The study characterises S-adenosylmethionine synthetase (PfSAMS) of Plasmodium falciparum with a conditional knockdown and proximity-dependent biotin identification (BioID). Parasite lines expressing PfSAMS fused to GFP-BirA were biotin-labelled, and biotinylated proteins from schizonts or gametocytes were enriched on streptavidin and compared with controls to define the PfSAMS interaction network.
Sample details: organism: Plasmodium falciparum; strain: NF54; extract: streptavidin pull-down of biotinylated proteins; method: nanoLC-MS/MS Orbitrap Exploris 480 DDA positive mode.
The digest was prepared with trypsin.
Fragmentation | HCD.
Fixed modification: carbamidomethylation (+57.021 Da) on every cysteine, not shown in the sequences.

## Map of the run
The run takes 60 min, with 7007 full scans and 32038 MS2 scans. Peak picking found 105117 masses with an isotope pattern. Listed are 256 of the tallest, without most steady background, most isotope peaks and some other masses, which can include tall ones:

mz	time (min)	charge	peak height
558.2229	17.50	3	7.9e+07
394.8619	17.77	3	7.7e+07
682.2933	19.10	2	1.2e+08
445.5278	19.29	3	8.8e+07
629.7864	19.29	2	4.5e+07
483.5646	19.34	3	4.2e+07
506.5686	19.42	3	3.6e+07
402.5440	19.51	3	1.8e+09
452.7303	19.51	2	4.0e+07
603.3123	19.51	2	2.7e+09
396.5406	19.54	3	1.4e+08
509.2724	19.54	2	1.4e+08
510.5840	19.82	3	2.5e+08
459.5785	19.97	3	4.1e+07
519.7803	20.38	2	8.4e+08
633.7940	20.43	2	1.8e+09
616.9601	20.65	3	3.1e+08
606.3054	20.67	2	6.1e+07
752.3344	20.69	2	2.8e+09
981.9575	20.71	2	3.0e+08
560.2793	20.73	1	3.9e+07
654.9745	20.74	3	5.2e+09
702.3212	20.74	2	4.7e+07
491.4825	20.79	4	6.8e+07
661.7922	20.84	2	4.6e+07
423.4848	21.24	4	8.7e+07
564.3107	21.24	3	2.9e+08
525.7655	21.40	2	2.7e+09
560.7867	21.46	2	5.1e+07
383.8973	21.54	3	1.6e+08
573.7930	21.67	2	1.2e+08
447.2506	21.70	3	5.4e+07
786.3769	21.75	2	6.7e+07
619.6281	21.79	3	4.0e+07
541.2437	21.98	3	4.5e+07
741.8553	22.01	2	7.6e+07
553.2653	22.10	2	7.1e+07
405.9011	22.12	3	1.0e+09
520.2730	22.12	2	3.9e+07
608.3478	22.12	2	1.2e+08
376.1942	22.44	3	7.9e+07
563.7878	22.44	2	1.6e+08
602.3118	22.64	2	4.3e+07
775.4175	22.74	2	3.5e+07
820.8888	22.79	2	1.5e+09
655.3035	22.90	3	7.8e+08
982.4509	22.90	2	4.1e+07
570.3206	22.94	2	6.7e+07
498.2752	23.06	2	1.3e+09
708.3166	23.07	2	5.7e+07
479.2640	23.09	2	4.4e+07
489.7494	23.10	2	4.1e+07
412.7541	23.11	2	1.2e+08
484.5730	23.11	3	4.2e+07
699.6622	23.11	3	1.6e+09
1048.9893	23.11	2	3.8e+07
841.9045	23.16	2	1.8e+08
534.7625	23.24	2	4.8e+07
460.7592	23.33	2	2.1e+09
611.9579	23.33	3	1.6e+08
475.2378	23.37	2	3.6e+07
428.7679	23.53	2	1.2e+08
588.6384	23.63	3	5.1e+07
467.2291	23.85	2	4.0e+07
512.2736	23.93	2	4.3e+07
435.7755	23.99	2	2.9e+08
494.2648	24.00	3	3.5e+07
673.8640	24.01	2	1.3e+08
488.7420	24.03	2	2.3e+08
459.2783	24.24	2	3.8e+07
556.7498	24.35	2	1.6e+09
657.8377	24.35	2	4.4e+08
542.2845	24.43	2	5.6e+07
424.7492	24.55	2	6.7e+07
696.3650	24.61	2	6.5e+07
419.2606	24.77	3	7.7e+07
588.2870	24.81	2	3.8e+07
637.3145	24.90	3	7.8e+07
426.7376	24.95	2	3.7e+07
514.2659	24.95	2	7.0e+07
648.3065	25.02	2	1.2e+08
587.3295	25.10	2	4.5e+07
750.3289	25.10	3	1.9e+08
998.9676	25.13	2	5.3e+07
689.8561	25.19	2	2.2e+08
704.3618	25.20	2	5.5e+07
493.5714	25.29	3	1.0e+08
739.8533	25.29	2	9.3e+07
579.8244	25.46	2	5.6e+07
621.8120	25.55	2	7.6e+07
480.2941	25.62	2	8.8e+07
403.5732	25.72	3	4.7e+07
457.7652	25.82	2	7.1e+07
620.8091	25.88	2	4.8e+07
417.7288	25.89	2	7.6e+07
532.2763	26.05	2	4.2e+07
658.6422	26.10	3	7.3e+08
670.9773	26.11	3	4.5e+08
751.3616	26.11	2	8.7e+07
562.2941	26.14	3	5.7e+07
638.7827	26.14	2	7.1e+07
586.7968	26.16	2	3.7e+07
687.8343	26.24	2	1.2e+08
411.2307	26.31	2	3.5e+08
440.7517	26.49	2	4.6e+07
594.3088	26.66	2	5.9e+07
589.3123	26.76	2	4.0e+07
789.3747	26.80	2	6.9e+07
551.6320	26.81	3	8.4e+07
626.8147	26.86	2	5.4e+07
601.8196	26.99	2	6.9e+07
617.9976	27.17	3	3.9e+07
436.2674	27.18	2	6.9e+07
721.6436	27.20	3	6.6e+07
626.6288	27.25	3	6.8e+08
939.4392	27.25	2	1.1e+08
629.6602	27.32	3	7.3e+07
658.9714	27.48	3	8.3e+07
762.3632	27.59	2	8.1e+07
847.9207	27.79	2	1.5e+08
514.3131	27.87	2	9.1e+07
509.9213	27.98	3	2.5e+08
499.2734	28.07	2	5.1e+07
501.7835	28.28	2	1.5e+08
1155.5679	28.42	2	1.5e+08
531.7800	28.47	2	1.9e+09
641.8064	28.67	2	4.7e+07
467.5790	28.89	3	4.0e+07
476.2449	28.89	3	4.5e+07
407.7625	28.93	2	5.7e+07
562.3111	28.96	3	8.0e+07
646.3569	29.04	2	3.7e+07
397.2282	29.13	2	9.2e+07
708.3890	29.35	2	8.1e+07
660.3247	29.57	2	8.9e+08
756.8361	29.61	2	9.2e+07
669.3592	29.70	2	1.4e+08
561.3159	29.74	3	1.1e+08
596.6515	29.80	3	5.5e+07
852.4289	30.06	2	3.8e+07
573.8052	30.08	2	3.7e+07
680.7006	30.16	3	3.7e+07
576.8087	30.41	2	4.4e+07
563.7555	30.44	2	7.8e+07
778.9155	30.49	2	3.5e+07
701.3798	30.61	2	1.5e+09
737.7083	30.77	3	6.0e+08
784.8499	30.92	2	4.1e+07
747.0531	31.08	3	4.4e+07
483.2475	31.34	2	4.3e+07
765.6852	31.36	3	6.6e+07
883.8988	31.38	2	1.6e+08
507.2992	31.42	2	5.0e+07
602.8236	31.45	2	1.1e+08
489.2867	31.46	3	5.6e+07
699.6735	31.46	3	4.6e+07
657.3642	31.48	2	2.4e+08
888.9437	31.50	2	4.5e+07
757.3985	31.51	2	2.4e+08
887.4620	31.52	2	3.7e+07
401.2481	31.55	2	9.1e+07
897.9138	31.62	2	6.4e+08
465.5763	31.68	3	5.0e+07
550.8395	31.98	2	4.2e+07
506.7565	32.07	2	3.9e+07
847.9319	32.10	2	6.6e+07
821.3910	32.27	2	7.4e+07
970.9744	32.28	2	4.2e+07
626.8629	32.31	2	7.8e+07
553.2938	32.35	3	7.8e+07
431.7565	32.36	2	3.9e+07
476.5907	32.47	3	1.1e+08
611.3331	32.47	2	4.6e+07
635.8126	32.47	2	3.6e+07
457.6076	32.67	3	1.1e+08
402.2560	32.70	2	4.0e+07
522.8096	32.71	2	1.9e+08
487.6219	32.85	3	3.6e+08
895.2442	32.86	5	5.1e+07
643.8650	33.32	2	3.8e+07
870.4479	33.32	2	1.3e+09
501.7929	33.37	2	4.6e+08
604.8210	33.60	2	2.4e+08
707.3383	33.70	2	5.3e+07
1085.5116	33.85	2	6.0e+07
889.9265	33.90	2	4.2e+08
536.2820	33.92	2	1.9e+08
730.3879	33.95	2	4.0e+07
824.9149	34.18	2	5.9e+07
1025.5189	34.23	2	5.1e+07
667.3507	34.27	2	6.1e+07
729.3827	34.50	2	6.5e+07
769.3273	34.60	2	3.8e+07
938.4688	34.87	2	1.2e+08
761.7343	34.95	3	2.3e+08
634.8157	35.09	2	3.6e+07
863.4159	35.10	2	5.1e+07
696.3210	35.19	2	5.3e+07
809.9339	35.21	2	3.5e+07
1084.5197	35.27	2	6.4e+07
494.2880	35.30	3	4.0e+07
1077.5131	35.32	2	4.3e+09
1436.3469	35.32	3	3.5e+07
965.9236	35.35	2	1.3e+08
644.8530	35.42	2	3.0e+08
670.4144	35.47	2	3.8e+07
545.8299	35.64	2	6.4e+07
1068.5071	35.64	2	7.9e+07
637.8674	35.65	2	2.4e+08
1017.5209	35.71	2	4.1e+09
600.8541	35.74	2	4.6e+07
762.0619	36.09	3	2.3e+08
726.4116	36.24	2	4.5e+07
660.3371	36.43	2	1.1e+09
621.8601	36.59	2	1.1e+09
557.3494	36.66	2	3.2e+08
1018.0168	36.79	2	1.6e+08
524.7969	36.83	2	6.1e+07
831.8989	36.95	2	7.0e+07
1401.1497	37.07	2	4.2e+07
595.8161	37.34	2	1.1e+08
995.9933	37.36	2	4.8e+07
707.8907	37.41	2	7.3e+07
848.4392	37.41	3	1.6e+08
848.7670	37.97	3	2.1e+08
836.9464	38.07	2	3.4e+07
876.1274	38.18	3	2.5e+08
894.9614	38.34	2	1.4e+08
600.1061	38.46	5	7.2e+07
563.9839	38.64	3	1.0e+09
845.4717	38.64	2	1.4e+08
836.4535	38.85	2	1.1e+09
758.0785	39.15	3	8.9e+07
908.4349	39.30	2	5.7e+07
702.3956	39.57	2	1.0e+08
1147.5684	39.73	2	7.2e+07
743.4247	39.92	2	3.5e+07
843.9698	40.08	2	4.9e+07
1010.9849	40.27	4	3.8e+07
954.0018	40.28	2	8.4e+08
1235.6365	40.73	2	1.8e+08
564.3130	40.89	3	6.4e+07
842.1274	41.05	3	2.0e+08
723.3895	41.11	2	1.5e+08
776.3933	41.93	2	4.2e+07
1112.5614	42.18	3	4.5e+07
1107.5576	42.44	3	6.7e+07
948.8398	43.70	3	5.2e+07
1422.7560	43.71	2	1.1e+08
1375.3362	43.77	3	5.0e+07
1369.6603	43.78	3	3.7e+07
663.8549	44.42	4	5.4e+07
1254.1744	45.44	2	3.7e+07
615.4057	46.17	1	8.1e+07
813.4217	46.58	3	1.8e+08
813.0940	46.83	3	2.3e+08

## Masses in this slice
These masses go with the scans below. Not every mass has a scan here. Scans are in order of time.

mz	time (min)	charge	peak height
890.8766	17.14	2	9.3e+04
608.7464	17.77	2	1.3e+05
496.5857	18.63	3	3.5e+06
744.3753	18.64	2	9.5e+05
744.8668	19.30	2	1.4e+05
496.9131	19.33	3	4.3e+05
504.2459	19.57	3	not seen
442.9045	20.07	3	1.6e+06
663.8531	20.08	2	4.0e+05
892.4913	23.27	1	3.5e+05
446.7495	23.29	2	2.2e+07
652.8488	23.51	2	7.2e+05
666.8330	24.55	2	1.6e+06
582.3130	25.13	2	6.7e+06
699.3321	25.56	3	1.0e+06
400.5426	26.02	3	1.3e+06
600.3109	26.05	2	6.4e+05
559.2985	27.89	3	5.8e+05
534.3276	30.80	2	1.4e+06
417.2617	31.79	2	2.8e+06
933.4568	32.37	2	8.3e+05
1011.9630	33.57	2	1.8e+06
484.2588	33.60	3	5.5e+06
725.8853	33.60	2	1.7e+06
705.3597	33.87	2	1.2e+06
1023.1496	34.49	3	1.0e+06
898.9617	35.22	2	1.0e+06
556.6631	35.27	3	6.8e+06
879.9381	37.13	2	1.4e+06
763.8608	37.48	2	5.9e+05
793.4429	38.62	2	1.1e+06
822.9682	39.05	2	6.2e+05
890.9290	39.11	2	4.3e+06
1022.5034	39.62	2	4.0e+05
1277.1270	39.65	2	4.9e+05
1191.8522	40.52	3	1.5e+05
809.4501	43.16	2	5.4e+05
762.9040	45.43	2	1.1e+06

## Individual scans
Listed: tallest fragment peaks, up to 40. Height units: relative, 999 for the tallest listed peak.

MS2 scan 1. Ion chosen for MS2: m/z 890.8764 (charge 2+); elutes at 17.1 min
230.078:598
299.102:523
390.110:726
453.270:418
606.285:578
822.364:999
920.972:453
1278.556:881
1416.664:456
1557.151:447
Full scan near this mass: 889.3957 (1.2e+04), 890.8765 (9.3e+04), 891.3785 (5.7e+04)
Peptide: DNCINDNISESNSGNK
Posterior probability: 90%
Other possibilities: n/a
Peak identities: 230.08 b2, 390.11 b3, 606.29 y6, 822.36 y8, 1278.56 y12

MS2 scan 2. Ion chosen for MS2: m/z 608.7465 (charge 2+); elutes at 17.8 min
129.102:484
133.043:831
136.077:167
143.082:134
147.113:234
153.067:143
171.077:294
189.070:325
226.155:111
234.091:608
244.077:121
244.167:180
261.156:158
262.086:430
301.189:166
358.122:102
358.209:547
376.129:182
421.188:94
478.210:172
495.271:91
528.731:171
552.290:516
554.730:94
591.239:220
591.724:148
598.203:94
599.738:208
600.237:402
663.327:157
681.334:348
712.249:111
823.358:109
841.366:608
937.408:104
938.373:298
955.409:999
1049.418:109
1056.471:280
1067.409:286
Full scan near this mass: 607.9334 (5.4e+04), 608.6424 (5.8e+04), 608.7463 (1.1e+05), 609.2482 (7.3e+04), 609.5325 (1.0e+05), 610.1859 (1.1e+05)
Peptide: CTNCEGHGGPK
Posterior probability: 99%
Other possibilities: n/a
Peak identities: 129.10 y1-H2O, 133.04 a1, 147.11 y1, 226.16 y2-H2O, 234.09 a2, 244.08 b2-H2O, 244.17 y2, 262.09 b2, 301.19 y3, 358.12 b3-H2O, 358.21 y4, 376.13 b3, 421.19 y8²⁺, 478.21 y9²⁺, 495.27 y5, 528.73 y10²⁺, 552.29 y6, 599.74 precursor-H2O²⁺, 600.24 precursor-NH3²⁺, 663.33 y7-H2O, 681.33 y7, 823.36 y8-H2O, 841.37 y8, 937.41 y9-H2O, 938.37 y9-NH3, 955.41 y9

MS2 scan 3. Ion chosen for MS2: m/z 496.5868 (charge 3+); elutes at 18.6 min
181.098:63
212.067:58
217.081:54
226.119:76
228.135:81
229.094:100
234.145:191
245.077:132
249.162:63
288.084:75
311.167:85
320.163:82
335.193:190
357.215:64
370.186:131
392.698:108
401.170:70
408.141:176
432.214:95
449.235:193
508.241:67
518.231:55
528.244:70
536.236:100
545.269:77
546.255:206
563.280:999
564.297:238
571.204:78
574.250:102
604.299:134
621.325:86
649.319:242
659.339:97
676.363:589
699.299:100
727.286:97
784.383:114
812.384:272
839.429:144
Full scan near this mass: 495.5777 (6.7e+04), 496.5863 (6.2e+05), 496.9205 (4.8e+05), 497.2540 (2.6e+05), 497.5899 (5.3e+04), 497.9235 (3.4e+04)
Peptide: IKDEYYINNTSK
Posterior probability: 99%
Other possibilities: n/a
Peak identities: 217.08 internal DE-CO, 228.14 internal IN, 229.09 internal NN, 234.15 y2, 245.08 internal DE, 335.19 y3, 357.22 b3, 408.14 internal DEY, 432.21 y4-NH3, 449.24 y4, 536.24 internal KDEY, 545.27 y5-H2O, 546.26 y5-NH3, 563.28 y5, 571.20 internal DEYY, 621.33 a5, 649.32 b5, 659.34 y6-NH3, 676.36 y6, 812.38 b6, 839.43 y7

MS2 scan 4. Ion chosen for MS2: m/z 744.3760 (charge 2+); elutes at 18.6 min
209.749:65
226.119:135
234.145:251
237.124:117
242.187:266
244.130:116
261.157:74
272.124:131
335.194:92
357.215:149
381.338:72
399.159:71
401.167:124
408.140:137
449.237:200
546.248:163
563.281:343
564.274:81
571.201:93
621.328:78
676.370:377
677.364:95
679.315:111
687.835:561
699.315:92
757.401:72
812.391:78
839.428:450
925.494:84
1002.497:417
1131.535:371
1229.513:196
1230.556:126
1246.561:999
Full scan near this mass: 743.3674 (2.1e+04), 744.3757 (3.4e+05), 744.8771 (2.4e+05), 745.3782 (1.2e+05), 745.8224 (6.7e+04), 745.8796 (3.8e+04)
Same neutral mass as scan 3, at another charge and at about the same time. Shared peaks include that scan's b3, b6, y2, y3, y4, y5, y6 and y7.
Peptide: IKDEYYINNTSK
Posterior probability: 99%
Other possibilities: n/a
Peak identities: 234.15 y2, 242.19 b2, 244.13 internal KD, 335.19 y3, 357.22 b3, 408.14 internal DEY, 449.24 y4, 546.25 y5-NH3, 563.28 y5, 676.37 y6, 679.32 y11-NH3²⁺, 687.84 y11²⁺, 812.39 b6, 839.43 y7, 1002.50 y8, 1131.54 y9, 1246.56 y10

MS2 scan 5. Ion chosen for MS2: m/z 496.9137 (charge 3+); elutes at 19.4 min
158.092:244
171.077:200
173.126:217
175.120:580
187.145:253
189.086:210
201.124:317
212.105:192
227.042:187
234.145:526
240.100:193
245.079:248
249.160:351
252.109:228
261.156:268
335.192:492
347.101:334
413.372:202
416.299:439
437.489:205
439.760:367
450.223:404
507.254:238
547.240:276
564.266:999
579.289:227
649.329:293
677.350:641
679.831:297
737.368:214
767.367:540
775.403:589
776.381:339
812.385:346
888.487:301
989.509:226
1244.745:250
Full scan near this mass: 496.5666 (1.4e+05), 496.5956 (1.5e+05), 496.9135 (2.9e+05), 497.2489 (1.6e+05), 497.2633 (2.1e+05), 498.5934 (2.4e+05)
Relative to scan 3, the neutral mass is about 0.98 Da heavier. Recurring here: that scan's b5, b6, y2 and y3. Shifted by that mass: that scan's y4 to 450.22, y5 to 564.27, y6 to 677.35.
Peptide: IKDEYYINN(+0.98)TSK
Posterior probability: 98%
Other possibilities: n/a
Peak identities: 234.15 y2, 335.19 y3, 450.22 y4, 547.24 y5-NH3, 564.27 y5, 649.33 b5, 677.35 y6, 812.39 b6

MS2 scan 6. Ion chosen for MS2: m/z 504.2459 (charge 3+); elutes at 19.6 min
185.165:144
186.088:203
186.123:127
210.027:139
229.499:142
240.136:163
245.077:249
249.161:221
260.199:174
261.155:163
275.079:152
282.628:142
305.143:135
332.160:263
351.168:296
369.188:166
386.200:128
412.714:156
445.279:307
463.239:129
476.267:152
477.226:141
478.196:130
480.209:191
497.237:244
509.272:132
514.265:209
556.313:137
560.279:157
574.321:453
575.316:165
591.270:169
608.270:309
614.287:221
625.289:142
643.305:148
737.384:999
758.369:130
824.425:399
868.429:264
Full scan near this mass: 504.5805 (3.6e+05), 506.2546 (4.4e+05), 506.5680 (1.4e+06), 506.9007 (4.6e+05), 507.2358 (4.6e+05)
Peptide: EKEQQMYENALK
Posterior probability: 90%
Other possibilities: n/a
Peak identities: 240.14 b2-H2O, 260.20 y2, 445.28 y4, 478.20 internal YENA, 497.24 b4-H2O, 514.27 internal KEQQ, 556.31 y5-H2O, 574.32 y5, 625.29 b5-H2O, 643.31 b5, 737.38 y6, 868.43 y7

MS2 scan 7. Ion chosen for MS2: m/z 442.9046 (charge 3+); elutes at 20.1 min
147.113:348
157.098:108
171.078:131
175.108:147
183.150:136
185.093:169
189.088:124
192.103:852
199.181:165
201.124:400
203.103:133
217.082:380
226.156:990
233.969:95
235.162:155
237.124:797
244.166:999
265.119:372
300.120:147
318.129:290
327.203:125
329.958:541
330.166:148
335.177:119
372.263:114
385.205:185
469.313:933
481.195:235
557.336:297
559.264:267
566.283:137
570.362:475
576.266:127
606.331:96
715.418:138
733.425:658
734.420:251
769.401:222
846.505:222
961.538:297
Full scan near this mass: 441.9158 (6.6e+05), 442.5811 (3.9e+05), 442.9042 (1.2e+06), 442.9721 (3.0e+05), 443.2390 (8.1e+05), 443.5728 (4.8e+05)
Peptide: YTTDIYTPKPK
Posterior probability: 99%
Other possibilities: n/a
Peak identities: 147.11 y1, 175.11 internal TT-CO, 185.09 internal TT-H2O, 189.09 internal TD-CO, 203.10 internal TT, 217.08 internal TD, 226.16 y2-H2O, 235.16 y4²⁺, 237.12 a2, 244.17 y2, 265.12 b2, 300.12 internal TTD-H2O, 318.13 internal TTD, 327.20 internal TPK, 330.17 internal TDI, 372.26 y3, 469.31 y4, 481.20 b4, 570.36 y5, 576.27 b5-H2O, 715.42 y6-H2O, 733.43 y6, 846.51 y7, 961.54 y8

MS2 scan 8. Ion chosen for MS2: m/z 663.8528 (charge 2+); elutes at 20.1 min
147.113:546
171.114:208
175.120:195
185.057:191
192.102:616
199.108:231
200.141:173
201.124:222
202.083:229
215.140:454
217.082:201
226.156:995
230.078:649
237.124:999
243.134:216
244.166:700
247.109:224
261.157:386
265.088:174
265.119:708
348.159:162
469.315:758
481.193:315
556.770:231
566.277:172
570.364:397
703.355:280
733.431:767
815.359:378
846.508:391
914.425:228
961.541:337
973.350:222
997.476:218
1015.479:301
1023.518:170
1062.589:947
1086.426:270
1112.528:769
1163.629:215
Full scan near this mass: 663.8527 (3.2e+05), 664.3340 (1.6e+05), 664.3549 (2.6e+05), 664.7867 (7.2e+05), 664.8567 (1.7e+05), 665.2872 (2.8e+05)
Same neutral mass as scan 7, at another charge and at about the same time. The peaks in common include scan 7's b4, y1, y2, y4, y5, y6, y7 and y8.
Peptide: YTTDIYTPKPK
Posterior probability: 99%
Other possibilities: n/a
Peak identities: 147.11 y1, 171.11 internal TP-CO, 199.11 internal TP, 217.08 internal TD, 226.16 y2-H2O, 237.12 a2, 244.17 y2, 247.11 b2-H2O, 265.12 b2, 348.16 b3-H2O, 469.32 y4, 481.19 b4, 570.36 y5, 733.43 y6, 846.51 y7, 961.54 y8, 1062.59 y9, 1163.63 y10

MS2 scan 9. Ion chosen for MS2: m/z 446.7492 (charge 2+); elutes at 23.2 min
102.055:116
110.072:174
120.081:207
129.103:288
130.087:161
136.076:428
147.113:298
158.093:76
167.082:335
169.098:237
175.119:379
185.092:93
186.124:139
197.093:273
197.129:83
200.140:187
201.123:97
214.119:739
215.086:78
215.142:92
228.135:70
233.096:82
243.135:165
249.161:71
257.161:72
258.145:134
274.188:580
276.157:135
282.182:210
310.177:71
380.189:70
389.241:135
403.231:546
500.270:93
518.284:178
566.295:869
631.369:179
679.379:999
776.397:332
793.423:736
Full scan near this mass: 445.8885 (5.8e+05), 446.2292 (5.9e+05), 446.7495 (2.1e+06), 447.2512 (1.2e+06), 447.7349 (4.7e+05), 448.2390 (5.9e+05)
Peptide: VNLYEVR
Posterior probability: 99%
Other possibilities: n/a
Peak identities: 102.06 E immonium, 136.08 Y immonium, 158.09 y1-NH3, 175.12 y1, 186.12 a2, 197.09 b2-NH3, 200.14 internal NL-CO, 214.12 b2, 228.14 internal NL, 257.16 y2-NH3, 274.19 y2, 310.18 b3-NH3, 403.23 y3, 566.30 y4, 679.38 y5, 776.40 y6-NH3, 793.42 y6

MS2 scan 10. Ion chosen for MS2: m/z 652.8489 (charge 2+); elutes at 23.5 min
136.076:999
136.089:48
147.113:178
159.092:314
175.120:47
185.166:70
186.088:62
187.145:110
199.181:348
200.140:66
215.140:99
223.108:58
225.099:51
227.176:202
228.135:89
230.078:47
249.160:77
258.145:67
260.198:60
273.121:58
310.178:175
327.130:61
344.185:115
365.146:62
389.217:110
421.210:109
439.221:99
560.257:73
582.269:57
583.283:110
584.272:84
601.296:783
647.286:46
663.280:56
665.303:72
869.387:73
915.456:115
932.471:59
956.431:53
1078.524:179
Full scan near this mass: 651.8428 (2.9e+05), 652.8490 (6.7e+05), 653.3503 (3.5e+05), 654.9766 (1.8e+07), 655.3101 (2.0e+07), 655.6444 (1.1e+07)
Peptide: ILYSNIPN(+0.98)NQK
Posterior probability: 85%
Other possibilities: ILYSNIPNN(+0.98)QK (prob. 5%)
Peak identities for the leading candidate: 136.08 Y immonium, 147.11 y1, 199.18 a2, 200.14 internal NI-CO, 227.18 b2, 228.14 internal NI, 230.08 internal N(+0.98)N, 258.15 y2-NH3, 327.13 internal PN(+0.98)N, 365.15 internal YSN, 389.22 y3, 584.27 y5-NH3, 601.30 y5, 915.46 y8, 1078.52 y9

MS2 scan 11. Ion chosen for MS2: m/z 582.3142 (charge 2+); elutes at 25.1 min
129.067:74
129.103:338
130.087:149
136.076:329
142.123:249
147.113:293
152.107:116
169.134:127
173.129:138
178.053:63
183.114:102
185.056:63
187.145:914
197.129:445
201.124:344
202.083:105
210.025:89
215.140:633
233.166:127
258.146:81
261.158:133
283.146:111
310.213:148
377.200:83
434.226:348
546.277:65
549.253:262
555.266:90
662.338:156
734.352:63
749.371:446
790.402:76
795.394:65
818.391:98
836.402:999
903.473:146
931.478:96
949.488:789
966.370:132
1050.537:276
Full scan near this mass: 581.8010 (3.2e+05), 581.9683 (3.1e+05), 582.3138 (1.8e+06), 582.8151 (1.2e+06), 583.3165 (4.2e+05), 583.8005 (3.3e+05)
Peptide: LTLSSIDGTEK
Posterior probability: 99%
Other possibilities: n/a
Peak identities: 129.10 y1-H2O, 130.09 y1-NH3, 147.11 y1, 173.13 internal LS-CO, 183.11 internal LS-H2O, 187.15 a2, 197.13 b2-H2O, 201.12 internal LS, 215.14 b2, 258.15 y2-H2O, 310.21 b3-H2O, 377.20 y3, 434.23 y4, 549.25 y5, 662.34 y6, 749.37 y7, 818.39 y8-H2O, 836.40 y8, 931.48 y9-H2O, 949.49 y9, 1050.54 y10

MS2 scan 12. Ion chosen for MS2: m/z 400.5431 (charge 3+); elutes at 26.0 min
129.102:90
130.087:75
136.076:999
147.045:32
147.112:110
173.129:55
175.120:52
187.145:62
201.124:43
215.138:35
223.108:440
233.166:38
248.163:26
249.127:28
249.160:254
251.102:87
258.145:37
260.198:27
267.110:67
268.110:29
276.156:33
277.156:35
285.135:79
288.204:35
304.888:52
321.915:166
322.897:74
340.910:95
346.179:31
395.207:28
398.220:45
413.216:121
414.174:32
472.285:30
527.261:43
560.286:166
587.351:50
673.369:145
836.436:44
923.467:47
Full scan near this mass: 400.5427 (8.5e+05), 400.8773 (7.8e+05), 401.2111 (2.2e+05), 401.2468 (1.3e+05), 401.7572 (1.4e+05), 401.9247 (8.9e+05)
Peptide: YISYIFHEK
Posterior probability: 99%
Other possibilities: n/a
Peak identities: 129.10 y1-H2O, 130.09 y1-NH3, 136.08 Y immonium, 147.11 y1, 173.13 internal IS-CO, 201.12 internal IS, 223.11 internal SY-CO, 249.16 a2, 251.10 internal SY, 258.15 y2-H2O, 267.11 internal HE, 276.16 y2, 277.16 b2, 285.14 internal FH, 346.18 b3-H2O, 395.21 y3-H2O, 398.22 internal IFH, 413.22 y3, 527.26 b8²⁺, 560.29 y4, 673.37 y5, 836.44 y6, 923.47 y7

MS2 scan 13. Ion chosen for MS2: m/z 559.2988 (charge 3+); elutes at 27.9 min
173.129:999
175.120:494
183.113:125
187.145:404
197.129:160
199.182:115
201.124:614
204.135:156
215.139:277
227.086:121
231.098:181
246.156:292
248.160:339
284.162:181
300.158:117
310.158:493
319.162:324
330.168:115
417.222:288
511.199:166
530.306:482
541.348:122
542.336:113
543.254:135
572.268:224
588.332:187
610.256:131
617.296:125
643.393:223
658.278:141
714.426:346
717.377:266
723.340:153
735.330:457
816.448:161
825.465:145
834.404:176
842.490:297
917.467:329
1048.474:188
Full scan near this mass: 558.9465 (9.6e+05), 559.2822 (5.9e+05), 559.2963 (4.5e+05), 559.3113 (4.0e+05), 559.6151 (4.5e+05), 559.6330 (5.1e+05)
Peptide: KGEEQYVQALINQR
Posterior probability: 99%
Other possibilities: n/a
Peak identities: 175.12 y1, 417.22 y3, 530.31 y4, 572.27 b5, 643.39 y5, 714.43 y6, 735.33 b6, 825.47 y7-NH3, 834.40 b7, 842.49 y7

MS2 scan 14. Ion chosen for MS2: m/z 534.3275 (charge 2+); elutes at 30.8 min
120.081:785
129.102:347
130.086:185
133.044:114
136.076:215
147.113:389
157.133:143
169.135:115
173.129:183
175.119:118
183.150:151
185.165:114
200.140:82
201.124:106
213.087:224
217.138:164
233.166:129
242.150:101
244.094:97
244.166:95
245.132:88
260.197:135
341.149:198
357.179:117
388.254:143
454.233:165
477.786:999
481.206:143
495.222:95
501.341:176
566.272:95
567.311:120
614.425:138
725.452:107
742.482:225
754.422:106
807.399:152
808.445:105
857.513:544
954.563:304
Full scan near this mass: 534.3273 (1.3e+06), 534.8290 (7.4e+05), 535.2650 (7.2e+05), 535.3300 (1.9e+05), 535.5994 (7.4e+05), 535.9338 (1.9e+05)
Peptide: LPDQLIQIK
Posterior probability: 99%
Other possibilities: n/a
Peak identities: 129.10 y1-H2O, 130.09 y1-NH3, 147.11 y1, 183.15 a2, 213.09 internal PD, 242.15 internal QL, 244.09 internal DQ, 260.20 y2, 341.15 internal PDQ, 357.18 internal DQL, 388.25 y3, 454.23 b4, 477.79 y8²⁺, 501.34 y4, 567.31 b5, 614.43 y5, 725.45 y6-NH3, 742.48 y6, 857.51 y7, 954.56 y8

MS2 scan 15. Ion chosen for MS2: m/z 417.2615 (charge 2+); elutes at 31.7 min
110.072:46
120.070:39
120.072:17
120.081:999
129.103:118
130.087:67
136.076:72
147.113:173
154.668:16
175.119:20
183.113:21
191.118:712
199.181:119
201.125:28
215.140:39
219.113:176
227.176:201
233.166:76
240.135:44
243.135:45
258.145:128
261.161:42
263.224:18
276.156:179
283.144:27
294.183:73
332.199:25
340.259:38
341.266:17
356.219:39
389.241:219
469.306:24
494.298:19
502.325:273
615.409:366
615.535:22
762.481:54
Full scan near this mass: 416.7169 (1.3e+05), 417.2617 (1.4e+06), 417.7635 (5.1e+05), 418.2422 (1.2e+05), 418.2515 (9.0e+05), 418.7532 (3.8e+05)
Peptide: AFILLEK
Posterior probability: 98%
Other possibilities: n/a
Peak identities: 120.08 F immonium, 129.10 y1-H2O, 130.09 y1-NH3, 147.11 y1, 191.12 a2, 199.18 internal IL-CO, 215.14 internal LE-CO, 219.11 b2, 227.18 internal IL, 233.17 internal FI-CO, 243.14 internal LE, 258.15 y2-H2O, 261.16 internal FI, 276.16 y2, 332.20 b3, 340.26 internal ILL, 356.22 internal LLE, 389.24 y3, 469.31 internal ILLE, 502.33 y4, 615.41 y5, 762.48 y6

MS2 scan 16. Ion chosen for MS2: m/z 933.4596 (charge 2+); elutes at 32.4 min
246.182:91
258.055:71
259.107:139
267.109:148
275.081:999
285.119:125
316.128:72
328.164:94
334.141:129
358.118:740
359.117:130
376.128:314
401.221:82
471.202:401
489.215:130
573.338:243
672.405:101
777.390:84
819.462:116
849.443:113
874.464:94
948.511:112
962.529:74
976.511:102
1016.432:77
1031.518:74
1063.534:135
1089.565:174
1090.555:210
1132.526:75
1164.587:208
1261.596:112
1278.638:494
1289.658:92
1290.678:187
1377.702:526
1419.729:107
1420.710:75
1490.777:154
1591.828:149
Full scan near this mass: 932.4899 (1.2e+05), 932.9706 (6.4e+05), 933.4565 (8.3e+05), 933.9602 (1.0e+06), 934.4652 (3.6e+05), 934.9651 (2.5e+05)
Peptide: NCTIVNTDEFVNNVVK
Posterior probability: 99%
Other possibilities: n/a
Peak identities: 246.18 y2, 258.06 b2-NH3, 275.08 b2, 328.16 internal VNN, 358.12 b3-H2O, 376.13 b3, 471.20 b4-H2O, 489.22 b4, 573.34 y5, 672.41 y6, 819.46 y7, 948.51 y8, 1063.53 y9, 1164.59 y10, 1261.60 y11-NH3, 1278.64 y11, 1377.70 y12, 1490.78 y13, 1591.83 y14

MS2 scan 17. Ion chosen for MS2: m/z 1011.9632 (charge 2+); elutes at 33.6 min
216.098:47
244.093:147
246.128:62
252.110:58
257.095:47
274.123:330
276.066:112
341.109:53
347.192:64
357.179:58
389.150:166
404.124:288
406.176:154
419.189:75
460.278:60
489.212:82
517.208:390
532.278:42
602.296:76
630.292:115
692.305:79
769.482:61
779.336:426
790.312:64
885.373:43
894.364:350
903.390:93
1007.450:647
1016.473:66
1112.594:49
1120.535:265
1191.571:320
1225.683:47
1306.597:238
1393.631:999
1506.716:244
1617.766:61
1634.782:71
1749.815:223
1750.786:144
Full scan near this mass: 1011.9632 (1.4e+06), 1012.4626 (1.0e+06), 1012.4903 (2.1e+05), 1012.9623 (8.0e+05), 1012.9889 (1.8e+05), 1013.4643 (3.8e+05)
Peptide: ICDQISDAILDSCLRED
Posterior probability: 99%
Other possibilities: n/a
Peak identities: 216.10 internal DQ-CO, 244.09 internal DQ, 246.13 a2, 274.12 b2, 276.07 internal CD, 357.18 internal DQI, 389.15 b3, 404.12 internal CDQ, 419.19 y3, 489.21 a4, 517.21 b4, 532.28 y4, 602.30 a5, 630.29 b5, 692.31 y5, 779.34 y6, 885.37 b8-H2O, 894.36 y7, 903.39 b8, 1007.45 y8, 1016.47 b9, 1120.54 y9, 1191.57 y10, 1306.60 y11, 1393.63 y12, 1506.72 y13, 1634.78 y14, 1749.82 y15

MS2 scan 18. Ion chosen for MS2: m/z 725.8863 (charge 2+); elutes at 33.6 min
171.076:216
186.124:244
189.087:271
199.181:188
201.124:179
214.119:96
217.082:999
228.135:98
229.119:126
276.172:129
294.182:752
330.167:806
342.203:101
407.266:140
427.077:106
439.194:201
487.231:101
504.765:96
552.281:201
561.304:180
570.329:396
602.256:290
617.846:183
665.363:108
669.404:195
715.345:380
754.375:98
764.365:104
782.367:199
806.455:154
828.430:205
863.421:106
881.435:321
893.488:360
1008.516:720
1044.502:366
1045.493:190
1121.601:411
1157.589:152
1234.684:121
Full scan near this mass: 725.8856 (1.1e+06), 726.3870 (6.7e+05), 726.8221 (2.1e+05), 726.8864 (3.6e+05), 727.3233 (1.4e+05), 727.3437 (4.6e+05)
Peptide: TDLLDSHVYIFK
Posterior probability: 99%
Other possibilities: n/a
Peak identities: 189.09 a2, 201.12 internal DL-CO, 217.08 b2, 229.12 internal DL, 276.17 y2-H2O, 294.18 y2, 330.17 b3, 342.20 internal DLL, 407.27 y3, 439.19 internal DSHV, 487.23 internal SHVY, 504.77 y8²⁺, 561.30 y9²⁺, 570.33 y4, 617.85 y10²⁺, 669.40 y5, 754.38 a7, 764.37 b7-H2O, 782.37 b7, 806.46 y6, 863.42 b8-H2O, 881.44 b8, 893.49 y7, 1008.52 y8, 1044.50 b9, 1121.60 y9, 1157.59 b10, 1234.68 y10

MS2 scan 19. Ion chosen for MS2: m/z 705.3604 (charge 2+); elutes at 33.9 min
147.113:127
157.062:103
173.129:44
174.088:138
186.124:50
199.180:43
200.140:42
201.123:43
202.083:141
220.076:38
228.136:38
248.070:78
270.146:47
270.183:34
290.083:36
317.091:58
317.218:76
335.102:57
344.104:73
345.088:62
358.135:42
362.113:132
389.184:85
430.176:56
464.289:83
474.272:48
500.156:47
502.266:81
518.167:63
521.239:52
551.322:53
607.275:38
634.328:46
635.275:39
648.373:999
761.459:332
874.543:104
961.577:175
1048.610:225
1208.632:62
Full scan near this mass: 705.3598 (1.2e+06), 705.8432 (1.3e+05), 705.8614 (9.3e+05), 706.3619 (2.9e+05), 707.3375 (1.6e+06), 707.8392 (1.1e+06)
Peptide: NSCSSIIPSFGIK
Posterior probability: 99%
Other possibilities: n/a
Peak identities: 147.11 y1, 173.13 internal SI-CO, 174.09 a2, 201.12 internal SI, 202.08 b2, 220.08 internal SC-CO, 248.07 internal SC, 317.09 internal SCS-H2O, 317.22 y3, 335.10 internal SCS, 344.10 b3-H2O, 345.09 b3-NH3, 362.11 b3, 389.18 internal PSFG, 464.29 y4, 502.27 internal PSFGI, 518.17 b5-H2O, 551.32 y5, 648.37 y6, 761.46 y7, 874.54 y8, 961.58 y9, 1048.61 y10, 1208.63 y11

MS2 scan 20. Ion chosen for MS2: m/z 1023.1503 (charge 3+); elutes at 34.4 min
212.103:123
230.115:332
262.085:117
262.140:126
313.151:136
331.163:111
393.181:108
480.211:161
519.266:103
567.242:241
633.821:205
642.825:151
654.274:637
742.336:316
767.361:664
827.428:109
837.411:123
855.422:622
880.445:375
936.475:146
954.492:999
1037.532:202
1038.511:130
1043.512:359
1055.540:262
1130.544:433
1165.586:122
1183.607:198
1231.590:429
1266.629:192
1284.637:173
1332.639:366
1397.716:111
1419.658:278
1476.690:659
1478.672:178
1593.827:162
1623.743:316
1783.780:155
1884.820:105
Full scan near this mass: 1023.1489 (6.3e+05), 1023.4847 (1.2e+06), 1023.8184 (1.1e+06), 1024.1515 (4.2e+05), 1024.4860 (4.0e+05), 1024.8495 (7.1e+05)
Peptide: TLSSHTDIVTQTCFGSTTSYILSSSMDK
Posterior probability: 99%
Other possibilities: n/a
Peak identities: 212.10 internal TQ-H2O, 230.12 internal TQ, 262.09 internal TC, 262.14 y2, 313.15 internal TQT-H2O, 331.16 internal TQT, 393.18 y3, 480.21 y4, 519.27 b10-H2O²⁺, 567.24 y5, 633.82 b12-H2O²⁺, 642.83 b12²⁺, 654.27 y6, 742.34 b7, 767.36 y7, 827.43 a8, 837.41 b8-H2O, 855.42 b8, 880.45 y8, 936.48 b9-H2O, 954.49 b9, 1037.53 b10-H2O, 1043.51 y9, 1055.54 b10, 1130.54 y10, 1165.59 b11-H2O, 1183.61 b11, 1231.59 y11, 1266.63 b12-H2O, 1284.64 b12, 1332.64 y12, 1419.66 y13, 1476.69 y14, 1623.74 y15, 1783.78 y16, 1884.82 y17

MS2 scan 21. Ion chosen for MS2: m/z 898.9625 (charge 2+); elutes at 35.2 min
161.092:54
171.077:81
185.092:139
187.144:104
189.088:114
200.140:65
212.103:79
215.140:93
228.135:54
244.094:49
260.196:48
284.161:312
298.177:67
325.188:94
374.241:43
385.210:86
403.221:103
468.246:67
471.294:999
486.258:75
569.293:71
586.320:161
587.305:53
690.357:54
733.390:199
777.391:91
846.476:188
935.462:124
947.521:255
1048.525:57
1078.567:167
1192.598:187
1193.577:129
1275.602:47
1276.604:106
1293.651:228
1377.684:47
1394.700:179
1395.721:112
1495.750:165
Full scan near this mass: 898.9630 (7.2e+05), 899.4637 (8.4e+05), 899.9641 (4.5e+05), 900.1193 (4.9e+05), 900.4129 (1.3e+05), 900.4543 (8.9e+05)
Peptide: STLTTTNMTLFDPNLK
Posterior probability: 99%
Other possibilities: n/a
Peak identities: 161.09 a2, 171.08 b2-H2O, 187.14 internal TL-CO, 189.09 b2, 200.14 internal NL-CO, 212.10 internal PN, 215.14 internal TL, 228.14 internal NL, 260.20 y2, 284.16 b3-H2O, 325.19 internal PNL, 374.24 y3, 385.21 b4-H2O, 403.22 b4, 471.29 y4, 486.26 b5-H2O, 569.29 y5-NH3, 586.32 y5, 587.31 b6-H2O, 733.39 y6, 846.48 y7, 947.52 y8, 1078.57 y9, 1192.60 y10, 1293.65 y11, 1377.68 y12-NH3, 1394.70 y12, 1495.75 y13

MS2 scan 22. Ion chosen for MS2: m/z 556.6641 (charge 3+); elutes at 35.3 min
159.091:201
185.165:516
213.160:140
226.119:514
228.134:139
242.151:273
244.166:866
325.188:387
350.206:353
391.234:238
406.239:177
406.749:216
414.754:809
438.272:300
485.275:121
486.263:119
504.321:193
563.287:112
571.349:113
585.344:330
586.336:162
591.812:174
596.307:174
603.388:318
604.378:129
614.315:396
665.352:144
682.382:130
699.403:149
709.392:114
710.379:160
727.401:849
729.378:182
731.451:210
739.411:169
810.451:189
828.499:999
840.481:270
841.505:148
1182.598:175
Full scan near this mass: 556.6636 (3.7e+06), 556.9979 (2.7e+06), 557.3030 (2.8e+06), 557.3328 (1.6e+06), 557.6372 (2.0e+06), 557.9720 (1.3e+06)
Peptide: LQDKEILPQVLFPK
Posterior probability: 99%
Other possibilities: n/a
Peak identities: 185.17 internal VL-CO, 213.16 internal VL, 226.12 internal PQ, 228.13 internal QV, 242.15 b2, 244.17 y2, 325.19 internal PQV, 391.23 y3, 406.24 y7-NH3²⁺, 414.75 y7²⁺, 438.27 internal LPQV, 485.28 b4, 504.32 y4, 585.34 internal PQVLF, 596.31 b5-H2O, 603.39 y5, 614.32 b5, 699.40 a6, 709.39 b6-H2O, 710.38 b6-NH3, 727.40 b6, 731.45 y6, 828.50 y7, 840.48 b7

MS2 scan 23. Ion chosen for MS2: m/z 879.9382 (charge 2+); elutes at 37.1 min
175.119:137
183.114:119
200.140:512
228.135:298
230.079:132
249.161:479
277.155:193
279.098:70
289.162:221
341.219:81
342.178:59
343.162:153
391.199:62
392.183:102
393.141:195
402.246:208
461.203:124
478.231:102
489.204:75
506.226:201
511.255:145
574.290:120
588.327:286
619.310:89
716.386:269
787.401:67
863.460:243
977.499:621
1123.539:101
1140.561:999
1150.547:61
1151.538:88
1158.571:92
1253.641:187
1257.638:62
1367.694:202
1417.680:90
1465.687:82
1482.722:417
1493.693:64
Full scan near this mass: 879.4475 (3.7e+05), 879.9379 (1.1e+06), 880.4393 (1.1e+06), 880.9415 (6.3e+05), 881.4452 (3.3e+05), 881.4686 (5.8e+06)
Peptide: IYDNLYNFQWINR
Posterior probability: 99%
Other possibilities: n/a
Peak identities: 175.12 y1, 230.08 internal DN, 249.16 a2, 277.16 b2, 279.10 internal YD, 289.16 y2, 343.16 internal DNL, 391.20 internal NLY, 392.18 b3, 393.14 internal YDN, 402.25 y3, 478.23 a4, 489.20 b4-NH3, 506.23 b4, 588.33 y4, 619.31 b5, 716.39 y5, 863.46 y6, 977.50 y7, 1123.54 y8-NH3, 1140.56 y8, 1253.64 y9, 1367.69 y10, 1465.69 y11-NH3, 1482.72 y11
Probably mixed in: NILCVEELYISYNK (2+, m/z 879.45): 228.14 b2, 341.22 b3, 511.26 y4, 787.40 y6, 1158.57 y9, 1257.64 y10

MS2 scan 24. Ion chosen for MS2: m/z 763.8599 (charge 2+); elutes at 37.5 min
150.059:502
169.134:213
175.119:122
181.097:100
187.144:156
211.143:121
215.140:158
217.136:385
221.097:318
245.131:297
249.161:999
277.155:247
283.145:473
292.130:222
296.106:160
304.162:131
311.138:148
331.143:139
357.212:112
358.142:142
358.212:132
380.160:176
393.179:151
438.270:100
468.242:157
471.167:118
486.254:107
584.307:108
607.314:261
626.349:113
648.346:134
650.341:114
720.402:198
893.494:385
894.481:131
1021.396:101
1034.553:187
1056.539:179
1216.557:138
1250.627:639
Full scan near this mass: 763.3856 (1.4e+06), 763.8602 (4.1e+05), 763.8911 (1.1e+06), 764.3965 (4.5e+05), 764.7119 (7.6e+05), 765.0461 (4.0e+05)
Peptide: YFCYPEMLLYK
Posterior probability: 90%
Other possibilities: n/a
Peak identities: 283.15 a2, 311.14 b2, 471.17 b3, 1056.54 y8

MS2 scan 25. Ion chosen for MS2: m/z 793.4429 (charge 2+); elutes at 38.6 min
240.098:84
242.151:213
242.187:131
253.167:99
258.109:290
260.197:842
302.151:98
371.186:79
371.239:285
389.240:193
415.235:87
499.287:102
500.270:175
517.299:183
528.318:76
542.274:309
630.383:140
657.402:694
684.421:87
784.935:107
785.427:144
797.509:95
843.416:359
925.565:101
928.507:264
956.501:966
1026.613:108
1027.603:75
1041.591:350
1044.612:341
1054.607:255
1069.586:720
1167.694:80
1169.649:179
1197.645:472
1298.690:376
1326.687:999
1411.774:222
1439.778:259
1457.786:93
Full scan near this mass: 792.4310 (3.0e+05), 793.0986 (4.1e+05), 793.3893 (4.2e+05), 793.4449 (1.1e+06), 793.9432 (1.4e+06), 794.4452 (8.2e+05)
Peptide: no reliable match

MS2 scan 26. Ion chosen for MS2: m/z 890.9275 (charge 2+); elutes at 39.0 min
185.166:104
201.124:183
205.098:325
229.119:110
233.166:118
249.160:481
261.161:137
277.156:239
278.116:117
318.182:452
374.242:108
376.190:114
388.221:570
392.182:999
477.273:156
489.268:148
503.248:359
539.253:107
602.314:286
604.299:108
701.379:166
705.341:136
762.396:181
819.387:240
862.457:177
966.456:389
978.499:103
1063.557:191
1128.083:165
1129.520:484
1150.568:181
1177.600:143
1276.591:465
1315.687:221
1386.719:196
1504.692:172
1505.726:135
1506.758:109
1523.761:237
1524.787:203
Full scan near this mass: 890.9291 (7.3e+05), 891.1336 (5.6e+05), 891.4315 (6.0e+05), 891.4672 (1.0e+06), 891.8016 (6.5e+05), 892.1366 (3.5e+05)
Peptide: LYDIFYFNTDDNLK
Posterior probability: 99%
Other possibilities: n/a
Peak identities: 201.12 internal DI-CO, 229.12 internal DI, 233.17 internal IF-CO, 249.16 a2, 261.16 internal IF, 277.16 b2, 374.24 y3, 376.19 internal DIF, 392.18 b3, 489.27 y4, 539.25 internal YDIF, 604.30 y5, 705.34 y6, 819.39 y7, 966.46 y8, 1129.52 y9, 1276.59 y10, 1504.69 y12

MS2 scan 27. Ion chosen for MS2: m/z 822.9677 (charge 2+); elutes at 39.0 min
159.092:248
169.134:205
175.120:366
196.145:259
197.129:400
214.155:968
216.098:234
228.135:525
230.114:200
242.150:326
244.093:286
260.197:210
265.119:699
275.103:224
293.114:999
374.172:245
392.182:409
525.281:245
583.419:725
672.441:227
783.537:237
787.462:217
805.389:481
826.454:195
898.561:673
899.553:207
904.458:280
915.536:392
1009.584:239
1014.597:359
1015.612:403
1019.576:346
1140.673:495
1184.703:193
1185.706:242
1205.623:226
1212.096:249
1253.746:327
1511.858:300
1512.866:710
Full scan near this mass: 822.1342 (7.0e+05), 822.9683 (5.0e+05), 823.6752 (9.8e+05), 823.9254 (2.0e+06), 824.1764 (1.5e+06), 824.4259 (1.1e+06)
Peptide: EYVLNQN(+0.98)SLPLLLK
Posterior probability: 98%
Other possibilities: n/a
Peak identities: 260.20 y2, 265.12 a2, 275.10 b2-H2O, 293.11 b2, 374.17 b3-H2O, 392.18 b3, 583.42 y5, 783.54 y7, 898.56 y8, 1009.58 y9-NH3, 1140.67 y10, 1253.75 y11

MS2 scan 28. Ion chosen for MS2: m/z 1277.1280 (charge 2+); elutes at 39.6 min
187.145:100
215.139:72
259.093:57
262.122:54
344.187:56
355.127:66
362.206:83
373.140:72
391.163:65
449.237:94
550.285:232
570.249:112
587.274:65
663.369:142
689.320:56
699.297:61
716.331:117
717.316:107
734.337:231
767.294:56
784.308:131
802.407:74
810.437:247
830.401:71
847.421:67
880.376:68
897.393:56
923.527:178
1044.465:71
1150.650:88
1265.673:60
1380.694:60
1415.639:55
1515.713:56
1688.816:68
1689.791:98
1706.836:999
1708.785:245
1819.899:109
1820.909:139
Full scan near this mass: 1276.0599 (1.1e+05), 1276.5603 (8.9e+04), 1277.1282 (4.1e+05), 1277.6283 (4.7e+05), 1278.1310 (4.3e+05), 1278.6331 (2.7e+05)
Peptide: TLEENFLPNDDDNIIFITSGGTK
Posterior probability: 99%
Other possibilities: n/a
Peak identities: 187.15 a2, 215.14 b2, 259.09 internal EE, 344.19 b3, 362.21 y4, 391.16 internal ENF, 449.24 y5, 550.29 y6, 570.25 b5-NH3, 587.27 b5, 663.37 y7, 716.33 b6-H2O, 717.32 b6-NH3, 734.34 b6, 810.44 y8, 830.40 b7-NH3, 847.42 b7, 923.53 y9, 1150.65 y11, 1265.67 y12, 1380.69 y13, 1688.82 y16-H2O, 1689.79 y16-NH3, 1706.84 y16, 1819.90 y17, 1820.91 y17 13C

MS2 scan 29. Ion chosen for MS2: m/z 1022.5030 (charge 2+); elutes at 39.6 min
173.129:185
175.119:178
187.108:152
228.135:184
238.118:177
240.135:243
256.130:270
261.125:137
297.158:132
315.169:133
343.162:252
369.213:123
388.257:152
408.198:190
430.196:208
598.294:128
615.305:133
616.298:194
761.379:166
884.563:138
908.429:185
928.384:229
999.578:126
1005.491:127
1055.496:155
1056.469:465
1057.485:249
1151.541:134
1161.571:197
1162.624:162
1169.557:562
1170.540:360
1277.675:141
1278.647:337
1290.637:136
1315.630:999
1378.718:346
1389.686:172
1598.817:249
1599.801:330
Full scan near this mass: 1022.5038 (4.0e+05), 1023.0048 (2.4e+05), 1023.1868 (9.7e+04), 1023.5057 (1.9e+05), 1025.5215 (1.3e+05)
Peptide: VSSLNDLPYFFDEEKIQ
Posterior probability: 90%
Other possibilities: n/a
Peak identities: 187.11 b2, 256.13 b3-H2O, 297.16 internal SLN-H2O, 315.17 internal SLN, 343.16 internal LND, 369.21 b4-H2O, 388.26 y3, 430.20 internal SLND, 598.29 b6-H2O, 616.30 b6, 761.38 y6, 908.43 y7, 1055.50 y8, 1315.63 y10

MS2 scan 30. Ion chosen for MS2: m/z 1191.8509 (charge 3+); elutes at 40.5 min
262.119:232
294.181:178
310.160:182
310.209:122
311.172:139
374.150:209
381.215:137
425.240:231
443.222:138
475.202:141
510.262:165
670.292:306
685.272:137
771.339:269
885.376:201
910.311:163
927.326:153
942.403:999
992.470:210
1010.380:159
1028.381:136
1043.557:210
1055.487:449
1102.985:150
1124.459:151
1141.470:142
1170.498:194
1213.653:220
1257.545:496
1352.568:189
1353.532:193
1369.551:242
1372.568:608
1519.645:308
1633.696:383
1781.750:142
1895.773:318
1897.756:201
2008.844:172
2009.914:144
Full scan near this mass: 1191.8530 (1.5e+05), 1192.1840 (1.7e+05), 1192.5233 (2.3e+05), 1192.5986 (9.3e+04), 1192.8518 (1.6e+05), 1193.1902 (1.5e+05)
Peptide: NMQTCEYTINNPVIDFNFDSDIGNTCESFK
Posterior probability: 99%
Other possibilities: n/a
Peak identities: 262.12 internal FN, 294.18 y2, 311.17 internal NPV, 374.15 b3, 381.22 y3, 425.24 internal PVID, 443.22 internal TINN, 475.20 b4, 510.26 y4, 670.29 y5, 771.34 y6, 885.38 y7, 910.31 b7-NH3, 927.33 b7, 942.40 y8, 1010.38 b8-H2O, 1028.38 b8, 1055.49 y9, 1102.99 y19²⁺, 1124.46 b9-NH3, 1141.47 b9, 1170.50 y10, 1257.55 y11, 1369.55 b11, 1372.57 y12, 1519.65 y13, 1633.70 y14, 1895.77 y16, 2008.84 y17

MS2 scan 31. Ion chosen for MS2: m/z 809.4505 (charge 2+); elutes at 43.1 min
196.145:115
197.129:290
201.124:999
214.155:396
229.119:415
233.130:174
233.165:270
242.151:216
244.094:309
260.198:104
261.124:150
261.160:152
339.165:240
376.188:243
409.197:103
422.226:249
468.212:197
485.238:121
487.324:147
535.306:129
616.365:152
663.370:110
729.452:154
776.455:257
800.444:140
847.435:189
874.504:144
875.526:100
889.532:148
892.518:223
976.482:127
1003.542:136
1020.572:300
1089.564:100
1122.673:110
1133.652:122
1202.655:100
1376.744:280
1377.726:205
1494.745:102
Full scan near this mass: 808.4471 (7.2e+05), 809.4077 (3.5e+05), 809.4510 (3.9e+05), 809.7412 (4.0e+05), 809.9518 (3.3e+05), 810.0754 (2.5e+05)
Peptide: QINEIQYLENILK
Posterior probability: 99%
Other possibilities: n/a
Peak identities: 214.16 a2, 242.15 b2, 260.20 y2, 339.17 b3-NH3, 468.21 b4-NH3, 485.24 b4, 487.32 y4, 616.37 y5, 729.45 y6, 800.44 precursor-H2O²⁺, 874.50 y7-H2O, 892.52 y7, 1003.54 y8-NH3, 1020.57 y8, 1133.65 y9, 1376.74 y11
Probably mixed in: DIFIEDAKECMNALLQISSTK (3+, m/z 809.41): 229.12 b2, 376.19 b3, 422.23 y4, 535.31 y5, 663.37 y6, 776.46 y7, 889.53 y8

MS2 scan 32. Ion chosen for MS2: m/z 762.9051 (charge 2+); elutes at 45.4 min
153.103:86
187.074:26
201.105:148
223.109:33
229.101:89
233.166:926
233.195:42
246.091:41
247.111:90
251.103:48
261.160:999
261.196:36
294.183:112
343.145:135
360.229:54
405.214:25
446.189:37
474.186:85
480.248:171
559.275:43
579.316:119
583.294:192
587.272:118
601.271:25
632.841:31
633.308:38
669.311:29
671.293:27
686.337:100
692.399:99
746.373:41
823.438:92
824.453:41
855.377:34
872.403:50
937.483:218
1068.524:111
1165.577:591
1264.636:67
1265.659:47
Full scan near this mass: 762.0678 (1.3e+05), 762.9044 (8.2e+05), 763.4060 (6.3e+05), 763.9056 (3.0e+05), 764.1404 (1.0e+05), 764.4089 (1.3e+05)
Peptide: FLVPMNMLVGEFK
Posterior probability: 99%
Other possibilities: n/a
Peak identities: 187.07 internal GE, 201.11 internal PM-CO, 229.10 internal PM, 233.17 a2, 246.09 internal MN, 261.16 b2, 294.18 y2, 343.15 internal PMN, 360.23 b3, 405.21 y3-H2O, 474.19 internal PMNM, 480.25 y4, 579.32 y5, 583.29 y10²⁺, 587.27 internal PMNML, 686.34 internal PMNMLV, 692.40 y6, 823.44 y7, 937.48 y8, 1068.52 y9, 1165.58 y10, 1264.64 y11

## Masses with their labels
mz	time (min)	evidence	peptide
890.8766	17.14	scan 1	DNCINDNISESNSGNK
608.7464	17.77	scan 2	CTNCEGHGGPK
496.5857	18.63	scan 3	IKDEYYINNTSK
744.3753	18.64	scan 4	IKDEYYINNTSK
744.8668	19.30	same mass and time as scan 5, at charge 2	IKDEYYINN(+0.98)TSK
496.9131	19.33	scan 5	IKDEYYINN(+0.98)TSK
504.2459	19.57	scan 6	EKEQQMYENALK
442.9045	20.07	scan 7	YTTDIYTPKPK
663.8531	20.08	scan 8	YTTDIYTPKPK
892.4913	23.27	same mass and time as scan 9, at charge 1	VNLYEVR
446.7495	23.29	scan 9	VNLYEVR
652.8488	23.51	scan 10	ILYSNIPN(+0.98)NQK (site uncertain)
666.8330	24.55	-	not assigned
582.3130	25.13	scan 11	LTLSSIDGTEK
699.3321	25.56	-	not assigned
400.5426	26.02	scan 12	YISYIFHEK
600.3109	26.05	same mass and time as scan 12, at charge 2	YISYIFHEK
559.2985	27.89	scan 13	KGEEQYVQALINQR
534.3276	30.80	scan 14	LPDQLIQIK
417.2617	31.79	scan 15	AFILLEK
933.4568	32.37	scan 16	NCTIVNTDEFVNNVVK
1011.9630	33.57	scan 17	ICDQISDAILDSCLRED
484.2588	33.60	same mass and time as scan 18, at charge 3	TDLLDSHVYIFK
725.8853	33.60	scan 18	TDLLDSHVYIFK
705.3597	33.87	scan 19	NSCSSIIPSFGIK
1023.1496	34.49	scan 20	TLSSHTDIVTQTCFGSTTSYILSSSMDK
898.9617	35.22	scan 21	STLTTTNMTLFDPNLK
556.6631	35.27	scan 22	LQDKEILPQVLFPK
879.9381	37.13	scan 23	IYDNLYNFQWINR
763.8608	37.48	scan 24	YFCYPEMLLYK
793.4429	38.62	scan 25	not assigned
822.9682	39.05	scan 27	EYVLNQN(+0.98)SLPLLLK
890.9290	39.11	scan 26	LYDIFYFNTDDNLK
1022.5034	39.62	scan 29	VSSLNDLPYFFDEEKIQ
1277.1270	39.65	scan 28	TLEENFLPNDDDNIIFITSGGTK
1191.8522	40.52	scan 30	NMQTCEYTINNPVIDFNFDSDIGNTCESFK
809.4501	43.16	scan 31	QINEIQYLENILK
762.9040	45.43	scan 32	FLVPMNMLVGEFK